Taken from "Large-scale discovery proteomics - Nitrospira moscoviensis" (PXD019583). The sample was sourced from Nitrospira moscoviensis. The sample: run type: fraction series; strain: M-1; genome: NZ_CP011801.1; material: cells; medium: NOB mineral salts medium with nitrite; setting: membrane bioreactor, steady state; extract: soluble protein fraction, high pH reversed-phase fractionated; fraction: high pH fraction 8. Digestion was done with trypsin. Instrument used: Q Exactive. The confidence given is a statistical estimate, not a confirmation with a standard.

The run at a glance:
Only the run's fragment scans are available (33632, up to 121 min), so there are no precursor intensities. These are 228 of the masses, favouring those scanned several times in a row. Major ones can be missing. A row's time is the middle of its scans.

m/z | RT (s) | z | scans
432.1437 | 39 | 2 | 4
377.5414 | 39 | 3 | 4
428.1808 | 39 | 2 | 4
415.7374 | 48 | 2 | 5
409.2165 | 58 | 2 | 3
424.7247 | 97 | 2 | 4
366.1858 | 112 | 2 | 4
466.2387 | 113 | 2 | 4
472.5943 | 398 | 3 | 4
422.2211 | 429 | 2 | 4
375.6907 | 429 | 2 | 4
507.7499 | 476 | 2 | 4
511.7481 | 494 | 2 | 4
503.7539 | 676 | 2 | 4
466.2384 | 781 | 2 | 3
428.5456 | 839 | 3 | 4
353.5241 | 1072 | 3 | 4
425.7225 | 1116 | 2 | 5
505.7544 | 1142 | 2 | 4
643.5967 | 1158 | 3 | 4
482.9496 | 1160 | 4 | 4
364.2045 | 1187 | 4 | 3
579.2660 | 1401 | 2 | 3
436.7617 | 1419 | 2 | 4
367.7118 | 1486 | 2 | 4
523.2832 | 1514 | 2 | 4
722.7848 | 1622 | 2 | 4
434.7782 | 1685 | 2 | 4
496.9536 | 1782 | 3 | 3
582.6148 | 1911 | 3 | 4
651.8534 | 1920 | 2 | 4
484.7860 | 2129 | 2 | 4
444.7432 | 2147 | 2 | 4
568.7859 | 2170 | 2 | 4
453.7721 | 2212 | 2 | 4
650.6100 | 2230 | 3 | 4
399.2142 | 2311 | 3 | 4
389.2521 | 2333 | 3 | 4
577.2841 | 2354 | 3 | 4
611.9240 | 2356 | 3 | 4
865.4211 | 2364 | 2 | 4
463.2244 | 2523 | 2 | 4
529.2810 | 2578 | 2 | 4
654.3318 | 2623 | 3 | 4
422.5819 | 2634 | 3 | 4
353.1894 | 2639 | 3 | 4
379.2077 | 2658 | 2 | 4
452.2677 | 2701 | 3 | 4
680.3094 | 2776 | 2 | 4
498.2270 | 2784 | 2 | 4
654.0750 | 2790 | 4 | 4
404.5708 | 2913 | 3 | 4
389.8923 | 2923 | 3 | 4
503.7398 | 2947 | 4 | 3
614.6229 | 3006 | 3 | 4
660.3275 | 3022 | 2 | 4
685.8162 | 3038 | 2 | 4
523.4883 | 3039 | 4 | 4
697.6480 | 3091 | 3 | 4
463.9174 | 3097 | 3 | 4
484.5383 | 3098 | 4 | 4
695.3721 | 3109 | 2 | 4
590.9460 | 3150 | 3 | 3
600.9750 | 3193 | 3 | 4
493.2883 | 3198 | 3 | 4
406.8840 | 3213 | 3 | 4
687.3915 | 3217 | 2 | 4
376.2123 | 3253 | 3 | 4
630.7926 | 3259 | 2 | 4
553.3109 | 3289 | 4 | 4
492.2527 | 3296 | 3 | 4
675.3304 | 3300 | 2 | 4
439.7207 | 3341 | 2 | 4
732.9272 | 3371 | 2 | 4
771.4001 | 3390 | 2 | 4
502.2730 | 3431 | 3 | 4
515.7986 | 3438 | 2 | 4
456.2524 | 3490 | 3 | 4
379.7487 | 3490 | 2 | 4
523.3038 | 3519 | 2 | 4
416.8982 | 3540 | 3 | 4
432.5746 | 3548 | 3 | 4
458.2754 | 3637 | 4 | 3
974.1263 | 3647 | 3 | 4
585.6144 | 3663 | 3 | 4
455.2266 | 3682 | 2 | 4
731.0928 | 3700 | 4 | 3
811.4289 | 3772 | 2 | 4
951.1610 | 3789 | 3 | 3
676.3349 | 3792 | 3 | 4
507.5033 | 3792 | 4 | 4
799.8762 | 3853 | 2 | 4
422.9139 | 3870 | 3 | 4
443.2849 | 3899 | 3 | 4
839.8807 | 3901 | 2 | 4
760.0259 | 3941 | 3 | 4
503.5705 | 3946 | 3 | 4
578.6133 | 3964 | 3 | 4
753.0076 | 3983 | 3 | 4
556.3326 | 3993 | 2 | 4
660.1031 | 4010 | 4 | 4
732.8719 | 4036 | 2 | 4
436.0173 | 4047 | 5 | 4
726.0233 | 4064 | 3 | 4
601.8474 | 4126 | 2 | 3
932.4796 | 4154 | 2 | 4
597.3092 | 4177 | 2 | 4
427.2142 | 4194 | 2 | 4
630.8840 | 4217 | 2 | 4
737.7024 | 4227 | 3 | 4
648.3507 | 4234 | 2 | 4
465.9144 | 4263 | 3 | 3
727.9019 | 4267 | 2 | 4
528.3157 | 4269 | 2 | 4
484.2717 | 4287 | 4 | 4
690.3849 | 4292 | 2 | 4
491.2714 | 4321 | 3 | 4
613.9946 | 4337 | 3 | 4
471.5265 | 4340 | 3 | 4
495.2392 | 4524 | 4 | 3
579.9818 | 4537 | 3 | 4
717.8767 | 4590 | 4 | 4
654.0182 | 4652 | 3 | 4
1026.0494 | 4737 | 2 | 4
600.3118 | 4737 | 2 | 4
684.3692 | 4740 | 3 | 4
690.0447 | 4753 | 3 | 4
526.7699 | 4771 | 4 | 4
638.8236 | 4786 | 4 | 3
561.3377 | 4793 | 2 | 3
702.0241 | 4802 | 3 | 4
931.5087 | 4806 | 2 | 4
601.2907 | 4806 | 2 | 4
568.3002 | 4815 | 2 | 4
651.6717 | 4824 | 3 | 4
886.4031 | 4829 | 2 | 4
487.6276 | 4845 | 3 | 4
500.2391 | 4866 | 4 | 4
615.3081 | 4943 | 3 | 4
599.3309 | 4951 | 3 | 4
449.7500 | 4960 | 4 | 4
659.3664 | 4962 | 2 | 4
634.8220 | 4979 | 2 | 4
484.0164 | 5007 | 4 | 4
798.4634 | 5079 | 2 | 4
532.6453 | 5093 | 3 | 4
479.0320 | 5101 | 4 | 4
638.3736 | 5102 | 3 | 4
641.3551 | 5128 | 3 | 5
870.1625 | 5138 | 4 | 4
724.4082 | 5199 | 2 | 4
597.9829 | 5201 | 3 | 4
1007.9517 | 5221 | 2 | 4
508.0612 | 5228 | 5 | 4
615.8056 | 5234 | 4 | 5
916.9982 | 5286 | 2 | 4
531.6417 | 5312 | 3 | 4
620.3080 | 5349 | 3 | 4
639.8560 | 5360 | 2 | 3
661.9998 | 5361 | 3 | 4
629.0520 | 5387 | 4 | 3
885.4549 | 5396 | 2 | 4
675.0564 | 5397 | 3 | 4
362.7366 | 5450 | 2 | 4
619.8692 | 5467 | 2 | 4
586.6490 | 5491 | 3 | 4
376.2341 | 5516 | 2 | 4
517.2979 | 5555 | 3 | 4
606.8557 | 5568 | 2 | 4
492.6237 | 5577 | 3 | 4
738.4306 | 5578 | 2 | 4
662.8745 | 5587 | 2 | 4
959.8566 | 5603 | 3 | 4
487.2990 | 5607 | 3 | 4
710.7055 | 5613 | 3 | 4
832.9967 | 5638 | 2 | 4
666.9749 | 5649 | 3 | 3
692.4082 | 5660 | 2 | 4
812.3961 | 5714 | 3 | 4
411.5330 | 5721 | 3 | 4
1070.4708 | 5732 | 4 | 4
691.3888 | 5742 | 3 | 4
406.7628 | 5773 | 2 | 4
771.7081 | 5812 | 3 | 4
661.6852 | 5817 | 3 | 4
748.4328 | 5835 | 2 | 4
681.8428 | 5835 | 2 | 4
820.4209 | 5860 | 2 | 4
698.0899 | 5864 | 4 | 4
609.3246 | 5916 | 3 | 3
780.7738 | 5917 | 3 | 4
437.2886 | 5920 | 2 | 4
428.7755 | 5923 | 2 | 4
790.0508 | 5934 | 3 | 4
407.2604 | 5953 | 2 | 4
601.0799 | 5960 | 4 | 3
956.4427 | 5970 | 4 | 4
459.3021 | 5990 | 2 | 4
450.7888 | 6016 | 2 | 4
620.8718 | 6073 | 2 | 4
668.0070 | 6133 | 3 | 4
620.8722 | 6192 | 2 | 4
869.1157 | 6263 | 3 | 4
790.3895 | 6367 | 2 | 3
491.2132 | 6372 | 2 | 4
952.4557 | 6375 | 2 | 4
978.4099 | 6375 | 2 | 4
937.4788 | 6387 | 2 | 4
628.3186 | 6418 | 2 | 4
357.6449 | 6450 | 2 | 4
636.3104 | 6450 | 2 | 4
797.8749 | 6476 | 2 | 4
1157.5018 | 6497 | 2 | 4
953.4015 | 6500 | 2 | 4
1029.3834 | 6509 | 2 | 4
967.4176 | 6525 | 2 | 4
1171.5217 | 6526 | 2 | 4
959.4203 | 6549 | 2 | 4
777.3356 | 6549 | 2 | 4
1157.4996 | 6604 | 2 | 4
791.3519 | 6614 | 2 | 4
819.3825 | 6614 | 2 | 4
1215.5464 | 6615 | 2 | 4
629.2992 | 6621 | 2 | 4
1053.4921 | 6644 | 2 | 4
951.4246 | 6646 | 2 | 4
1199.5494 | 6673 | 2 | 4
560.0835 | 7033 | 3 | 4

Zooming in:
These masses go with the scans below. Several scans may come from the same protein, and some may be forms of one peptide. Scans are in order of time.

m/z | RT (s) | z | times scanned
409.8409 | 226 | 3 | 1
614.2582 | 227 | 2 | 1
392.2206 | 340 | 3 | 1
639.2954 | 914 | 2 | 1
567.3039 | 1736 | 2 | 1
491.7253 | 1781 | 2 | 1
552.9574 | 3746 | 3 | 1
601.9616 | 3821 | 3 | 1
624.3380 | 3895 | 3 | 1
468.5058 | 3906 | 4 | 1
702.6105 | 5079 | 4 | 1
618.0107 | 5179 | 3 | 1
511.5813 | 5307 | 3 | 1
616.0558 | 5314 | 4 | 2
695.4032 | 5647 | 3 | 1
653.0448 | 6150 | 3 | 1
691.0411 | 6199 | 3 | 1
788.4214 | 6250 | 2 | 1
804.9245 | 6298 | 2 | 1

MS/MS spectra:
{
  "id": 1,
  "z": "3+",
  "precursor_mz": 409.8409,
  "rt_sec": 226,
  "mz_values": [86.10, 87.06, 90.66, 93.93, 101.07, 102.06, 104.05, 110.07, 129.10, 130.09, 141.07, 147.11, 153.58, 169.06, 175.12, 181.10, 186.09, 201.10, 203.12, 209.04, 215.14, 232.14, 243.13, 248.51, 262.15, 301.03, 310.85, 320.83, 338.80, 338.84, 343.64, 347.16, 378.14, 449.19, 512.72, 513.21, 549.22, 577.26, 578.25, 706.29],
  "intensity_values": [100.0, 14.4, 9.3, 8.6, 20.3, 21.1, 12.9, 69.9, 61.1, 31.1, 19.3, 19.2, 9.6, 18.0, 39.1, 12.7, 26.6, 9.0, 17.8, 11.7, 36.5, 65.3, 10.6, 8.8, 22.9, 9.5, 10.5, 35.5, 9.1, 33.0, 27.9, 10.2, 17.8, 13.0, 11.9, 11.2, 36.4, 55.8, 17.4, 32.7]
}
Leading candidate: ANQPMHSDDGR (99%)
From: asparagine synthase (glutamine-hydrolyzing) (NITMOv2_3492, A0A0K2GGA1)
Peak labels: imm H (110.07), y2 (232.14), y1 (175.12), y5 (549.22), y6²⁺ (343.64), b2 (186.09), imm Q (101.07), b2-NH3 (169.06), imm N (87.06), imm M (104.05), y9-H2O²⁺ (512.72), y9-NH3²⁺ (513.21), y3 (347.16)

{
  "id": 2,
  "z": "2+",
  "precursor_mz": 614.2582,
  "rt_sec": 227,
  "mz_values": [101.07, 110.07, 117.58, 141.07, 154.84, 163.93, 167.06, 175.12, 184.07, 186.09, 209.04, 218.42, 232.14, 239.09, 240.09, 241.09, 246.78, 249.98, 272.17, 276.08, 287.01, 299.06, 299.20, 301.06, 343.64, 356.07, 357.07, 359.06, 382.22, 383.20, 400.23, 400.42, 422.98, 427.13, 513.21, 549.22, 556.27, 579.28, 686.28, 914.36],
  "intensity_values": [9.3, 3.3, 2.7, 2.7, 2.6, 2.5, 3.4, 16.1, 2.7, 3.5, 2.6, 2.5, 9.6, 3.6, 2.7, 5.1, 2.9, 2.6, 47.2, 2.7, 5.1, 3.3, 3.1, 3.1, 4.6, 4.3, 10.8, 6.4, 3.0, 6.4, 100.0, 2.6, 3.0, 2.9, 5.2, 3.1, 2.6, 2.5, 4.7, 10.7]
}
Same neutral mass as scan 1, at another charge and at about the same time. The peaks in common include scan 1's b2, y1, y2, y5 and y6²⁺.
Leading candidate: ANQPMHSDDGR (99%)
From: asparagine synthase (glutamine-hydrolyzing) (NITMOv2_3492, A0A0K2GGA1)
Peak labels: y1 (175.12), y2 (232.14), imm Q (101.07), y9-NH3²⁺ (513.21), y6 (686.28), y6²⁺ (343.64), b2 (186.09), imm H (110.07), y5 (549.22)

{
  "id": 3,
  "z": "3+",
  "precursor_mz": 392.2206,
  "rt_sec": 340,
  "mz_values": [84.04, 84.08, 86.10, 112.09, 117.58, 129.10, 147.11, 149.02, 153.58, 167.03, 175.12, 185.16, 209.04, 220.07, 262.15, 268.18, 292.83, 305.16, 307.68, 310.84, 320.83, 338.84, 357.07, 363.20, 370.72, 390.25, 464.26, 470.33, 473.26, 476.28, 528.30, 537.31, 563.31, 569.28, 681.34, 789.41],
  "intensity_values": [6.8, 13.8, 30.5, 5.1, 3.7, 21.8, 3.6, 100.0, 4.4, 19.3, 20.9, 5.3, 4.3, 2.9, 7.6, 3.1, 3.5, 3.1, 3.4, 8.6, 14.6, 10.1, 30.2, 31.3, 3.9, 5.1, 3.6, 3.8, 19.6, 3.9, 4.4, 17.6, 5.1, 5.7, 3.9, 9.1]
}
Leading candidate: TKRPESLTSR (99%)
From: Transcriptional regulator, LuxR family (NITMOv2_4457, A0A0K2GIR6)
Peak labels: y3 (363.20), imm L/I (86.10), y1 (175.12), y8²⁺ (473.26), y9²⁺ (537.31), imm K-NH3 (84.08), y7 (789.41), y2 (262.15), imm E-H2O (84.04), y5 (563.31), imm R-NH3 (112.09), y9-H2O²⁺ (528.30), y4 (476.28), y8-H2O²⁺ (464.26)

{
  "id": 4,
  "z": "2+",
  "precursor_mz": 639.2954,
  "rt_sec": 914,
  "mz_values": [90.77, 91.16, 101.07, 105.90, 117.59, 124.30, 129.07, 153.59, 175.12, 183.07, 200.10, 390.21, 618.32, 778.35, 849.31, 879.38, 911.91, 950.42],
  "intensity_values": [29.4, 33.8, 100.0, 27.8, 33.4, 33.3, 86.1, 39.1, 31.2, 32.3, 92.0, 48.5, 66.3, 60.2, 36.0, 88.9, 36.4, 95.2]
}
Leading candidate: GAAQATC[+57.0215]VESQR (99%)
From: Putative Ribosomal RNA small subunit methyltransferase D (NITMOv2_2053, A0A0K2GBZ6)
Peak labels: a2 (101.07), y8 (950.42), b3 (200.10), y7 (879.38), b2 (129.07), y5 (618.32), y6 (778.35), y3 (390.21), y1 (175.12)

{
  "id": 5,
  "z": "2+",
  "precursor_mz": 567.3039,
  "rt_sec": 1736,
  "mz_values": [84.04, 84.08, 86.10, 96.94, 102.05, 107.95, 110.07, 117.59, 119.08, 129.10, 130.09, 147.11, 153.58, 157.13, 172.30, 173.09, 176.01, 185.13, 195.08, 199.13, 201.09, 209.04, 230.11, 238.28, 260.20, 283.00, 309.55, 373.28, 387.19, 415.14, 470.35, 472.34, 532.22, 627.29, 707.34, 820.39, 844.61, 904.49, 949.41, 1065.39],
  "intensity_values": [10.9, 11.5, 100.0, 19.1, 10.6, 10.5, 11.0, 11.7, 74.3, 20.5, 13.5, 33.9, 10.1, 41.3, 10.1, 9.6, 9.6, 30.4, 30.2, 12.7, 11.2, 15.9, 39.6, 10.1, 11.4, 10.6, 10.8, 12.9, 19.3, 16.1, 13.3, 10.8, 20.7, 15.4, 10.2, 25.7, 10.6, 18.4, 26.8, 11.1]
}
Leading candidate: TQSDTEVLIK (99%)
From: asparagine synthase (glutamine-hydrolyzing) (NITMOv2_3492, A0A0K2GGA1)
Peak labels: imm L/I (86.10), b2 (230.11), y1 (147.11), y1-H2O (129.10), y8 (904.49), b4-NH3 (415.14), y1-NH3 (130.09), y3 (373.28), imm K-NH3 (84.08), y2 (260.20), imm E-H2O (84.04), y4 (472.34), imm E (102.05)

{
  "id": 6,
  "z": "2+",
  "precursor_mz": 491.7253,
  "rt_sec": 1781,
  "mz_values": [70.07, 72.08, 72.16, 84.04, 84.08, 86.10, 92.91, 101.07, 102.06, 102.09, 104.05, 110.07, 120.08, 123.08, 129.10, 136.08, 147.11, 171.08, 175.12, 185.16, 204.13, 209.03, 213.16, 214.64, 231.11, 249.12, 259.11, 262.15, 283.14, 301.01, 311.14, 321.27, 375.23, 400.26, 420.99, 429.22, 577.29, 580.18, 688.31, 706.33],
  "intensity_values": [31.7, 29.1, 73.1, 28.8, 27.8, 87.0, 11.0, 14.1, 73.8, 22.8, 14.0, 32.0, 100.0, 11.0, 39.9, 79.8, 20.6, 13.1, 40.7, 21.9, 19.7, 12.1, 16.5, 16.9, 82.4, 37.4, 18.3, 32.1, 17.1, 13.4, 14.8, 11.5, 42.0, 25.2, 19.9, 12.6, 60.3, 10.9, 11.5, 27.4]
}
Leading candidate: EFESDLSR (99%)
From: asparagine synthase (glutamine-hydrolyzing) (NITMOv2_3492, A0A0K2GGA1)
Peak labels: imm F (120.08), imm L/I (86.10), a1 (102.06), y5 (577.29), y3 (375.23), y1 (175.12), a2 (249.12), y2 (262.15), imm E-H2O (84.04), y6 (706.33), b2-H2O (259.11)

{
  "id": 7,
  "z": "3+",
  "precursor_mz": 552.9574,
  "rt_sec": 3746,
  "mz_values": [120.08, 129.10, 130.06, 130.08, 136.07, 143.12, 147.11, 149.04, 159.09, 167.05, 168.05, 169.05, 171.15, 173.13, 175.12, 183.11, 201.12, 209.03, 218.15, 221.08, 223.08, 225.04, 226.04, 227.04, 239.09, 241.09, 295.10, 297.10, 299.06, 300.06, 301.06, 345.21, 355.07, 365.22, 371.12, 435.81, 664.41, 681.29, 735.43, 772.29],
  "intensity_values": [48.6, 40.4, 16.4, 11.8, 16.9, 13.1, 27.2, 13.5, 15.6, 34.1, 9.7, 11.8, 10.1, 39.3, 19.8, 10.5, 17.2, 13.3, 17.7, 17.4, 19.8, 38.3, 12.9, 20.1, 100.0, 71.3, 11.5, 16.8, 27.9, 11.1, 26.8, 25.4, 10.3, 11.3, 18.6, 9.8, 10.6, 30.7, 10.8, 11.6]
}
Leading candidate: EHGVEEIQAVTVAFK (55%); none of these (45%)
From: asparagine synthase (glutamine-hydrolyzing) (NITMOv2_3492, A0A0K2GGA1), if the peptide is right
Peak labels: imm F (120.08), y1-H2O (129.10), b6 (681.29), y1 (147.11), y1-NH3 (130.08), y3 (365.22), y7 (735.43), y6 (664.41), y3²⁺ (183.11)

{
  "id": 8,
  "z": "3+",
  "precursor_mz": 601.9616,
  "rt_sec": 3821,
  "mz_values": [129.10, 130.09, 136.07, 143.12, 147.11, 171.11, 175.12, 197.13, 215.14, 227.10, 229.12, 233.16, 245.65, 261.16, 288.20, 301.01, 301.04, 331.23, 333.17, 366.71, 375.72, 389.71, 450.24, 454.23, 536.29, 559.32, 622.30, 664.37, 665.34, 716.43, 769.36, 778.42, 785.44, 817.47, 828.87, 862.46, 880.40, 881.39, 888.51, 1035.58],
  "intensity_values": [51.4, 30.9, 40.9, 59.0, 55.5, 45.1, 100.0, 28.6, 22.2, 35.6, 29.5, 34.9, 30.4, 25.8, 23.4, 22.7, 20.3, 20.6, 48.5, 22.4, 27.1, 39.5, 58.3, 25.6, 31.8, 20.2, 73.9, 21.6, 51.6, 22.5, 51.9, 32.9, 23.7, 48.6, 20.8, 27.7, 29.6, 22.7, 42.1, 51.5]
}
Leading candidate: ELRHELEQFGDQFR (99%)
From: asparagine synthase (glutamine-hydrolyzing) (NITMOv2_3492, A0A0K2GGA1)
Peak labels: y1 (175.12), y5 (622.30), y3 (450.24), y6 (769.36), b5 (665.34), b5²⁺ (333.17), b6²⁺ (389.71), b6 (778.42), b4 (536.29), y7-NH3 (880.40), b7²⁺ (454.23), a2 (215.14)

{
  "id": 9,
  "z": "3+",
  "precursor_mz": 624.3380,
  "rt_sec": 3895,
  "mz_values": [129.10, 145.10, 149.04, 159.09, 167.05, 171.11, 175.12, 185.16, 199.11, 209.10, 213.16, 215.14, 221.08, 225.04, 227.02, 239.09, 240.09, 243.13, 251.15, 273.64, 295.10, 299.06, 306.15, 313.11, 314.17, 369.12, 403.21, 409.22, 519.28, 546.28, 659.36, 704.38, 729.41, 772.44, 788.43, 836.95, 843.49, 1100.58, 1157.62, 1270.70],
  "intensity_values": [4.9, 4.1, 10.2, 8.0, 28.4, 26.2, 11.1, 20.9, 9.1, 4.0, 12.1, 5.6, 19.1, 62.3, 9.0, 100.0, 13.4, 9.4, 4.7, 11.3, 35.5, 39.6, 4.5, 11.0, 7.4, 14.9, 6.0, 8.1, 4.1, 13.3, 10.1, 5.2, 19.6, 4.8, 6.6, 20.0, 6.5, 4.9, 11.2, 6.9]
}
Leading candidate: TPPPAHLGAWALLHAYR (99%)
From: Putative Ribosomal RNA small subunit methyltransferase D (NITMOv2_2053, A0A0K2GBZ6)
Peak labels: a2 (171.11), y15²⁺ (836.95), y4 (546.28), y4²⁺ (273.64), y10 (1157.62), y1 (175.12), y5 (659.36), b2 (199.11), y3 (409.22), imm W (159.09), y11 (1270.70), y14²⁺ (788.43), y7 (843.49), internal PPAH (403.21), y12²⁺ (704.38), y6 (772.44), internal PAH (306.15)

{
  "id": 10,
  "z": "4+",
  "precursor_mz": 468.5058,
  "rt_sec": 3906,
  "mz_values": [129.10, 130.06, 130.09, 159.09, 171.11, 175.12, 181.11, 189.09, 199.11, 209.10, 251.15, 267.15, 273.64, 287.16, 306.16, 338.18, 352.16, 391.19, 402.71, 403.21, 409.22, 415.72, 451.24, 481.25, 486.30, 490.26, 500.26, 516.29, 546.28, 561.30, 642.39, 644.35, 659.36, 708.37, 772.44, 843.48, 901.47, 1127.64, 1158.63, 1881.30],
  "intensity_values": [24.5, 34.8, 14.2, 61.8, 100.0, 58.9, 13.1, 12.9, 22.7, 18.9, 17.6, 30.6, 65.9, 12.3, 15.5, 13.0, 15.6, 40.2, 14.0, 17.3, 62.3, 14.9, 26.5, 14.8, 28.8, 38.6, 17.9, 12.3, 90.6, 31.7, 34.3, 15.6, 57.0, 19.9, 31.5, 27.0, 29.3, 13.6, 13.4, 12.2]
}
The same neutral mass as scan 9, in a different charge state and at about the same time. Recurring here: that scan's b2, y1, y3, y4, y4²⁺, y5, y6 and y7.
Leading candidate: TPPPAHLGAWALLHAYR (99%)
From: Putative Ribosomal RNA small subunit methyltransferase D (NITMOv2_2053, A0A0K2GBZ6)
Peak labels: a2 (171.11), y4 (546.28), y4²⁺ (273.64), y3 (409.22), imm W (159.09), y1 (175.12), y5 (659.36), y6 (772.44), y7 (843.48), b2 (199.11), internal AH (209.10), internal PPPAH (500.26), internal HL (251.15), internal PPAH (403.21), internal PAH (306.16), internal AH-CO (181.11), y2 (338.18), internal PPAHL (516.29)

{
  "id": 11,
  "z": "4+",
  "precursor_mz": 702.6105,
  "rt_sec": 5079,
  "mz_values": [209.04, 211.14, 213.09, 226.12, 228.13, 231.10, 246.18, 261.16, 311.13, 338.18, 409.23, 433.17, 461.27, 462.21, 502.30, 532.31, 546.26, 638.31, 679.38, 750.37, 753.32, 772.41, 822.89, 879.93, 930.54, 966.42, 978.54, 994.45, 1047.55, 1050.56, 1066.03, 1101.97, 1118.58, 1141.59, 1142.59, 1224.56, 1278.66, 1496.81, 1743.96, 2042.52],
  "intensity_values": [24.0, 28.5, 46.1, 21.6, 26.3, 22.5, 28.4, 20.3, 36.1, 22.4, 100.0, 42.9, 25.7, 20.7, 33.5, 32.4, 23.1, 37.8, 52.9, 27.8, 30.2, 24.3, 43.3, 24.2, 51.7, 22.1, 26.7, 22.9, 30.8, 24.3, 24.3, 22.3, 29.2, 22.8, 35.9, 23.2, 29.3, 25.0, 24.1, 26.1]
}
Leading candidate: DPYGIKPLYIGDGHHYWLFASQVK as its M+3 isotope (99%)
From: asparagine synthase (glutamine-hydrolyzing) (NITMOv2_3492, A0A0K2GGA1)
Peak labels: y6 (679.38), b2 (213.09), y14²⁺ (822.89), b4 (433.17), y9 M+1 (1142.59), internal KPLY (502.30), y5 (532.31), b9 (1047.55), y10 (1278.66), y2 (246.18), y8 (978.54), y4 (461.27), y18²⁺ (1066.03), b5 (546.26), y9 (1141.59)

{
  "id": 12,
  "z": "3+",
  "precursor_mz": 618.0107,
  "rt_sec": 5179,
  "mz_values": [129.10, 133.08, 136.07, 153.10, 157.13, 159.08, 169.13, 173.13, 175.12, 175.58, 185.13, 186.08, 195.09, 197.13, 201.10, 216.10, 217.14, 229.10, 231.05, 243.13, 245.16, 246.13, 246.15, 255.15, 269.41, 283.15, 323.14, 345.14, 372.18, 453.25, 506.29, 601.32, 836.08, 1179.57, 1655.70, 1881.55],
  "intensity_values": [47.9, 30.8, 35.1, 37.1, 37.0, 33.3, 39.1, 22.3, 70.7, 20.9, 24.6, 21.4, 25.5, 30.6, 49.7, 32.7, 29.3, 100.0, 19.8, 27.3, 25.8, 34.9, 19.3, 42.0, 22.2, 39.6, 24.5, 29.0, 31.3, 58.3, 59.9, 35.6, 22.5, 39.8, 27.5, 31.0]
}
Leading candidate: no confident match

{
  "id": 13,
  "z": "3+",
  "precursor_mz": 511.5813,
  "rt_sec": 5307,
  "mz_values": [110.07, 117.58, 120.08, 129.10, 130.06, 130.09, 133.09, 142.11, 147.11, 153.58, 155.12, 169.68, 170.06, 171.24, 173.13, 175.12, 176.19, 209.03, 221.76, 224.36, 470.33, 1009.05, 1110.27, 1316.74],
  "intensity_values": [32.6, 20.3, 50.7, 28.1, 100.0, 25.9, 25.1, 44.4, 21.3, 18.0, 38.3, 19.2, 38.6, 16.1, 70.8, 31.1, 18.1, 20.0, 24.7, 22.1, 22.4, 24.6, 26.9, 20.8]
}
Leading candidate: not identified

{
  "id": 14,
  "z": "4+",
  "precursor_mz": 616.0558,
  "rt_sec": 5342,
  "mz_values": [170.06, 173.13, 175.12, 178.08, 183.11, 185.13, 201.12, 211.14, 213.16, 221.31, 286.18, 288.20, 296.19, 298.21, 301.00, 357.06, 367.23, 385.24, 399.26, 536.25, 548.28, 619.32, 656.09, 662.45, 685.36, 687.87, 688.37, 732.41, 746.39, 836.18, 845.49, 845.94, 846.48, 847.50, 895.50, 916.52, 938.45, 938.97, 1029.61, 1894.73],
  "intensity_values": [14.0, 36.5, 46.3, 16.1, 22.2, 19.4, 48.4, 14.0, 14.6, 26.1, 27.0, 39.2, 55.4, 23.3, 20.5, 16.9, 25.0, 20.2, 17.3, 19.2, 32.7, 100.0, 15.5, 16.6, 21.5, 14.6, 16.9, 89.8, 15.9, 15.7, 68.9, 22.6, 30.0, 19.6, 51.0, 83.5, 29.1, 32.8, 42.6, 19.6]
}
Leading candidate: none found
Seems to contain ions of: VTIALLAMELR, charge 2, m/z 615.36; its peaks: y1 (175.12), b2 (201.12), y2 (288.20), b4 (385.24), y4 (548.28), y5 (619.32), y6 (732.41), y7 (845.49), y8 (916.52), y9 (1029.61)

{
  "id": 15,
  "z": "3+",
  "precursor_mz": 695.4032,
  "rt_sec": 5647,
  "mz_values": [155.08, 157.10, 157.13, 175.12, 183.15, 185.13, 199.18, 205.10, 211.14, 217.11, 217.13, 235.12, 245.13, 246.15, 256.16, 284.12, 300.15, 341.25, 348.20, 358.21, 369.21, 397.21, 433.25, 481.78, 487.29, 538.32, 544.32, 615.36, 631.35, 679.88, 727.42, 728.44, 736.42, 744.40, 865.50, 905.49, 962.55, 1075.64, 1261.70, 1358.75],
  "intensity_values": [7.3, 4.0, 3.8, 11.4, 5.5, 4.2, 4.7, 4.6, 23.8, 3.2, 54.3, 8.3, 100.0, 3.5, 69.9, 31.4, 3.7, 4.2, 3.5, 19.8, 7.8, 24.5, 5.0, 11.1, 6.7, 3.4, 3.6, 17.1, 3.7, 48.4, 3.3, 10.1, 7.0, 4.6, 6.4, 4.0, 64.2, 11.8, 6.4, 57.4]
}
Leading candidate: AAILPFIPGELPHLAQAVAR (99%)
From: L-threonylcarbamoyladenylate synthase (NITMOv2_2048, A0A0K2GBZ3)
Peak labels: internal PF (245.13), b3 (256.16), y9 (962.55), y13 (1358.75), internal PF-CO (217.13), y13²⁺ (679.88), internal PGE (284.12), internal IPGE (397.21), internal LP (211.14), internal LPF (358.21), y6 (615.36), y10 (1075.64), y1 (175.12), y9²⁺ (481.78), y7 (728.44), internal PH (235.12), internal PG (155.08), y14²⁺ (736.42), y12 (1261.70), y8 (865.50), internal LP-CO (183.15), y8²⁺ (433.25), internal AI (185.13), internal AI-CO (157.13), y12²⁺ (631.35), internal GEL (300.15), y5 (544.32), internal LPH (348.20), y2 (246.15), y10²⁺ (538.32), y14-H2O²⁺ (727.42)

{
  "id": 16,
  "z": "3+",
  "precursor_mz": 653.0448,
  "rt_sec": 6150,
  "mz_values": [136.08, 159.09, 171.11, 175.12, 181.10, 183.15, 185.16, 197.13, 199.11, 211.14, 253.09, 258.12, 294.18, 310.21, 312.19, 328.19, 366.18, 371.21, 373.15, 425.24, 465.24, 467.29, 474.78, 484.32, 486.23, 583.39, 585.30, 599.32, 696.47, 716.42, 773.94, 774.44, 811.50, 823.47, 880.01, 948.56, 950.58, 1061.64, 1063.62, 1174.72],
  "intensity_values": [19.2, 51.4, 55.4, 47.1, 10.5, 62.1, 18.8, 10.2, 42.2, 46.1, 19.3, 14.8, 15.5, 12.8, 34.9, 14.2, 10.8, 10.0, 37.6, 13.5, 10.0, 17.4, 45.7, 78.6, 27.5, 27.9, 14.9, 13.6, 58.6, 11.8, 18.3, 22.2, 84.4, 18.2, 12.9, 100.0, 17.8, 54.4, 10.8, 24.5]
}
Leading candidate: TPLVDAWLLHDLVPVLR (99%)
From: asparagine synthase (glutamine-hydrolyzing) (NITMOv2_3492, A0A0K2GGA1)
Peak labels: y8 (948.56), y7 (811.50), y4 (484.32), internal PL-CO (183.15), y6 (696.47), a2 (171.11), y9 (1061.64), imm W (159.09), y1 (175.12), internal PL (211.14), y8²⁺ (474.78), b2 (199.11), internal DAW (373.15), b3 (312.19), y5 (583.39), internal DAWL (486.23), y10 (1174.72), y13²⁺ M+1 (774.44), internal HD (253.09), y13²⁺ (773.94), y14²⁺ (823.47), y4-NH3 (467.29), b3-H2O (294.18), internal AW (258.12), internal LVD (328.19), internal PLVD (425.24), y15²⁺ (880.01), internal PLV (310.21), y12²⁺ (716.42), internal LHD (366.18), b2-H2O (181.10), internal VP (197.13), internal AWL (371.21), internal HDLV (465.24)

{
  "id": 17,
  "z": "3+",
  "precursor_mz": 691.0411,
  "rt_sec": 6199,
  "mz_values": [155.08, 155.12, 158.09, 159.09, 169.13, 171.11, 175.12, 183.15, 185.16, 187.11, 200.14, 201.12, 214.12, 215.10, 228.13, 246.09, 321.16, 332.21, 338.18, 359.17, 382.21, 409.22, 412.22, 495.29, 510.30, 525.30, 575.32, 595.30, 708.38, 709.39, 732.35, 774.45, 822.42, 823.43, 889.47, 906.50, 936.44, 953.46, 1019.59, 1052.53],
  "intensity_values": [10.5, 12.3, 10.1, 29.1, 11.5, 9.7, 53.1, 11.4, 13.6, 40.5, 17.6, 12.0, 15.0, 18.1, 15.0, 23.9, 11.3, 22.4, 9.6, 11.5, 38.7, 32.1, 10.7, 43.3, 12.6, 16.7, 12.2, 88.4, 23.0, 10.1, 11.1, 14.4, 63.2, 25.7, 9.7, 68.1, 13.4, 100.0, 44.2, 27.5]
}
Leading candidate: IPGVQPVTNLVMNIWAYR (99%)
From: asparagine synthase (glutamine-hydrolyzing) (NITMOv2_3492, A0A0K2GGA1)
Peak labels: y7 (953.46), y4 (595.30), b9 (906.50), y6 (822.42), y1 (175.12), b10 (1019.59), b5 (495.29), internal PGVQ (382.21), y3 (409.22), imm W (159.09), y8 (1052.53), internal MN (246.09), y5 (708.38), internal VQ-CO (200.14), internal PVTNL (525.30), internal VQ (228.13), b8-H2O (774.45), y7-NH3 (936.44), internal VT (201.12), internal MNI (359.17), a2 (183.15), y2-NH3 (321.16), internal PVTN (412.22), internal PG (155.08), y1-NH3 (158.09), b9-NH3 (889.47), y2 (338.18)

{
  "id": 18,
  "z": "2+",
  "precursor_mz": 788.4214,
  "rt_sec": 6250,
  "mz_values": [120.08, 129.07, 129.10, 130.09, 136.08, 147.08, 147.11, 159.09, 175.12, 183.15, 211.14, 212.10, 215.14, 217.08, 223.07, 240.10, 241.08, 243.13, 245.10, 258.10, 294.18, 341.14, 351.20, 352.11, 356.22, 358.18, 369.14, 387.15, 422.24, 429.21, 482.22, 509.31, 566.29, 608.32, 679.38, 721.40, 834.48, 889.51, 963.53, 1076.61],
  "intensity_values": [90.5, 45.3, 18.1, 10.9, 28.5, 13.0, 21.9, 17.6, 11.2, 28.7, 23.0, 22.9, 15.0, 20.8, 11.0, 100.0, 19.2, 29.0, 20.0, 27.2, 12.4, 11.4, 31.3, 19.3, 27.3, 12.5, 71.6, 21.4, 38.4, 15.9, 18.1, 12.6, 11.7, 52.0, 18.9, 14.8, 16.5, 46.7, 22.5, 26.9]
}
Leading candidate: EQEILELIWAGFK (99%)
From: Transcriptional regulator, LuxR family (NITMOv2_4457, A0A0K2GIR6)
Peak labels: b2-H2O (240.10), imm F (120.08), b3-H2O (369.14), y5 (608.32), internal AG (129.07), y4 (422.24), y3 (351.20), internal EI (243.13), internal EIL (356.22), b2 (258.10), y9 (1076.61), y8 (963.53), y1 (147.11), b3 (387.15), b2-NH3 (241.08), y1-H2O (129.10), b4-H2O (482.22), imm W (159.09), y7 (834.48), internal EI-CO (215.14), y6 (721.40), y2 (294.18), y1-NH3 (130.09)

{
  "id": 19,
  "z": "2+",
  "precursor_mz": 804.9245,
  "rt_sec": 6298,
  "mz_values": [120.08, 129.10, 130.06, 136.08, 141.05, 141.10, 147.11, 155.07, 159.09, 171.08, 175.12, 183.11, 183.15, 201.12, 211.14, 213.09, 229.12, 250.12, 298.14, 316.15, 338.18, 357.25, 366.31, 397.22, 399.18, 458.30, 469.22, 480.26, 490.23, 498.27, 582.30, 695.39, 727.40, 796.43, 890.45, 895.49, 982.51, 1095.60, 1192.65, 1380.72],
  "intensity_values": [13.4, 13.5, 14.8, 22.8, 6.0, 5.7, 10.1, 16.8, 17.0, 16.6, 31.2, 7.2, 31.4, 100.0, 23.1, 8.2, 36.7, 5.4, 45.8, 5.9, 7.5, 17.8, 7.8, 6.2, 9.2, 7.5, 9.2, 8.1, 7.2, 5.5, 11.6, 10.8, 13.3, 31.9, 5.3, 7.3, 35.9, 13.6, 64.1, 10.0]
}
Leading candidate: DLSTPLWTILMYR (99%)
From: asparagine synthase (glutamine-hydrolyzing) (NITMOv2_3394, A0A0K2GFQ5)
Peak labels: a2 (201.12), y9 (1192.65), b3-H2O (298.14), b2 (229.12), y7 (982.51), y6 (796.43), internal PL-CO (183.15), y1 (175.12), internal PL (211.14), imm Y (136.08), imm W (159.09), y8 (1095.60), y4 (582.30), y5 (695.39), y11 (1380.72), b4-H2O (399.18), y3 (469.22), y2 (338.18), internal PLW (397.22), b3 (316.15), internal TPLW (498.27)

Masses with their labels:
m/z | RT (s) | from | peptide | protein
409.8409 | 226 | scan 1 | ANQPMHSDDGR | asparagine synthase (glutamine-hydrolyzing) (A0A0K2GGA1)
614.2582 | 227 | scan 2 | ANQPMHSDDGR | asparagine synthase (glutamine-hydrolyzing) (A0A0K2GGA1)
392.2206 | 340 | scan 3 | TKRPESLTSR | Transcriptional regulator, LuxR family (A0A0K2GIR6)
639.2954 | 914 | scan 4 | GAAQATC[+57.0215]VESQR | Putative Ribosomal RNA small subunit methyltransferase D (A0A0K2GBZ6)
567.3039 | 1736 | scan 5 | TQSDTEVLIK | asparagine synthase (glutamine-hydrolyzing) (A0A0K2GGA1)
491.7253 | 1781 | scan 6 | EFESDLSR | asparagine synthase (glutamine-hydrolyzing) (A0A0K2GGA1)
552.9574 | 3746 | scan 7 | EHGVEEIQAVTVAFK (uncertain) | asparagine synthase (glutamine-hydrolyzing) (A0A0K2GGA1), if the peptide is right
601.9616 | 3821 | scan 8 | ELRHELEQFGDQFR | asparagine synthase (glutamine-hydrolyzing) (A0A0K2GGA1)
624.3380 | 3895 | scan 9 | TPPPAHLGAWALLHAYR | Putative Ribosomal RNA small subunit methyltransferase D (A0A0K2GBZ6)
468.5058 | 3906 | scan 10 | TPPPAHLGAWALLHAYR | Putative Ribosomal RNA small subunit methyltransferase D (A0A0K2GBZ6)
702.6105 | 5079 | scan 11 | DPYGIKPLYIGDGHHYWLFASQVK as its M+3 isotope | asparagine synthase (glutamine-hydrolyzing) (A0A0K2GGA1)
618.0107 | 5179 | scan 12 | unknown | -
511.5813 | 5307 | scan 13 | unknown | -
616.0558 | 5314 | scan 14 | unknown | -
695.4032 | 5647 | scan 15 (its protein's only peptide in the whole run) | AAILPFIPGELPHLAQAVAR | L-threonylcarbamoyladenylate synthase (A0A0K2GBZ3) (rests on one peptide)
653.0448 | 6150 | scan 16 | TPLVDAWLLHDLVPVLR | asparagine synthase (glutamine-hydrolyzing) (A0A0K2GGA1)
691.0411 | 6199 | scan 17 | IPGVQPVTNLVMNIWAYR | asparagine synthase (glutamine-hydrolyzing) (A0A0K2GGA1)
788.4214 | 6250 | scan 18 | EQEILELIWAGFK | Transcriptional regulator, LuxR family (A0A0K2GIR6)
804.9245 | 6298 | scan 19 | DLSTPLWTILMYR | asparagine synthase (glutamine-hydrolyzing) (A0A0K2GFQ5)

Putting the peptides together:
- Scans 1, 2, 5, 6, 8, 11, 16 and 17: 7 peptides of asparagine synthase (glutamine-hydrolyzing) (NITMOv2_3492, A0A0K2GGA1). These scans cover residues 62-72, 86-109, 143-166, 333-340, 402-419 and 517-533 of its 606 residues. Scan 7 may belong here too.
- Scans 3 and 18: 2 peptides of Transcriptional regulator, LuxR family (NITMOv2_4457, A0A0K2GIR6). These scans cover residues 23-45 of its 92 residues.
- Scans 4, 9 and 10: 2 peptides of Putative Ribosomal RNA small subunit methyltransferase D (NITMOv2_2053, A0A0K2GBZ6). These scans cover residues 63-74 and 156-172 of its 189 residues.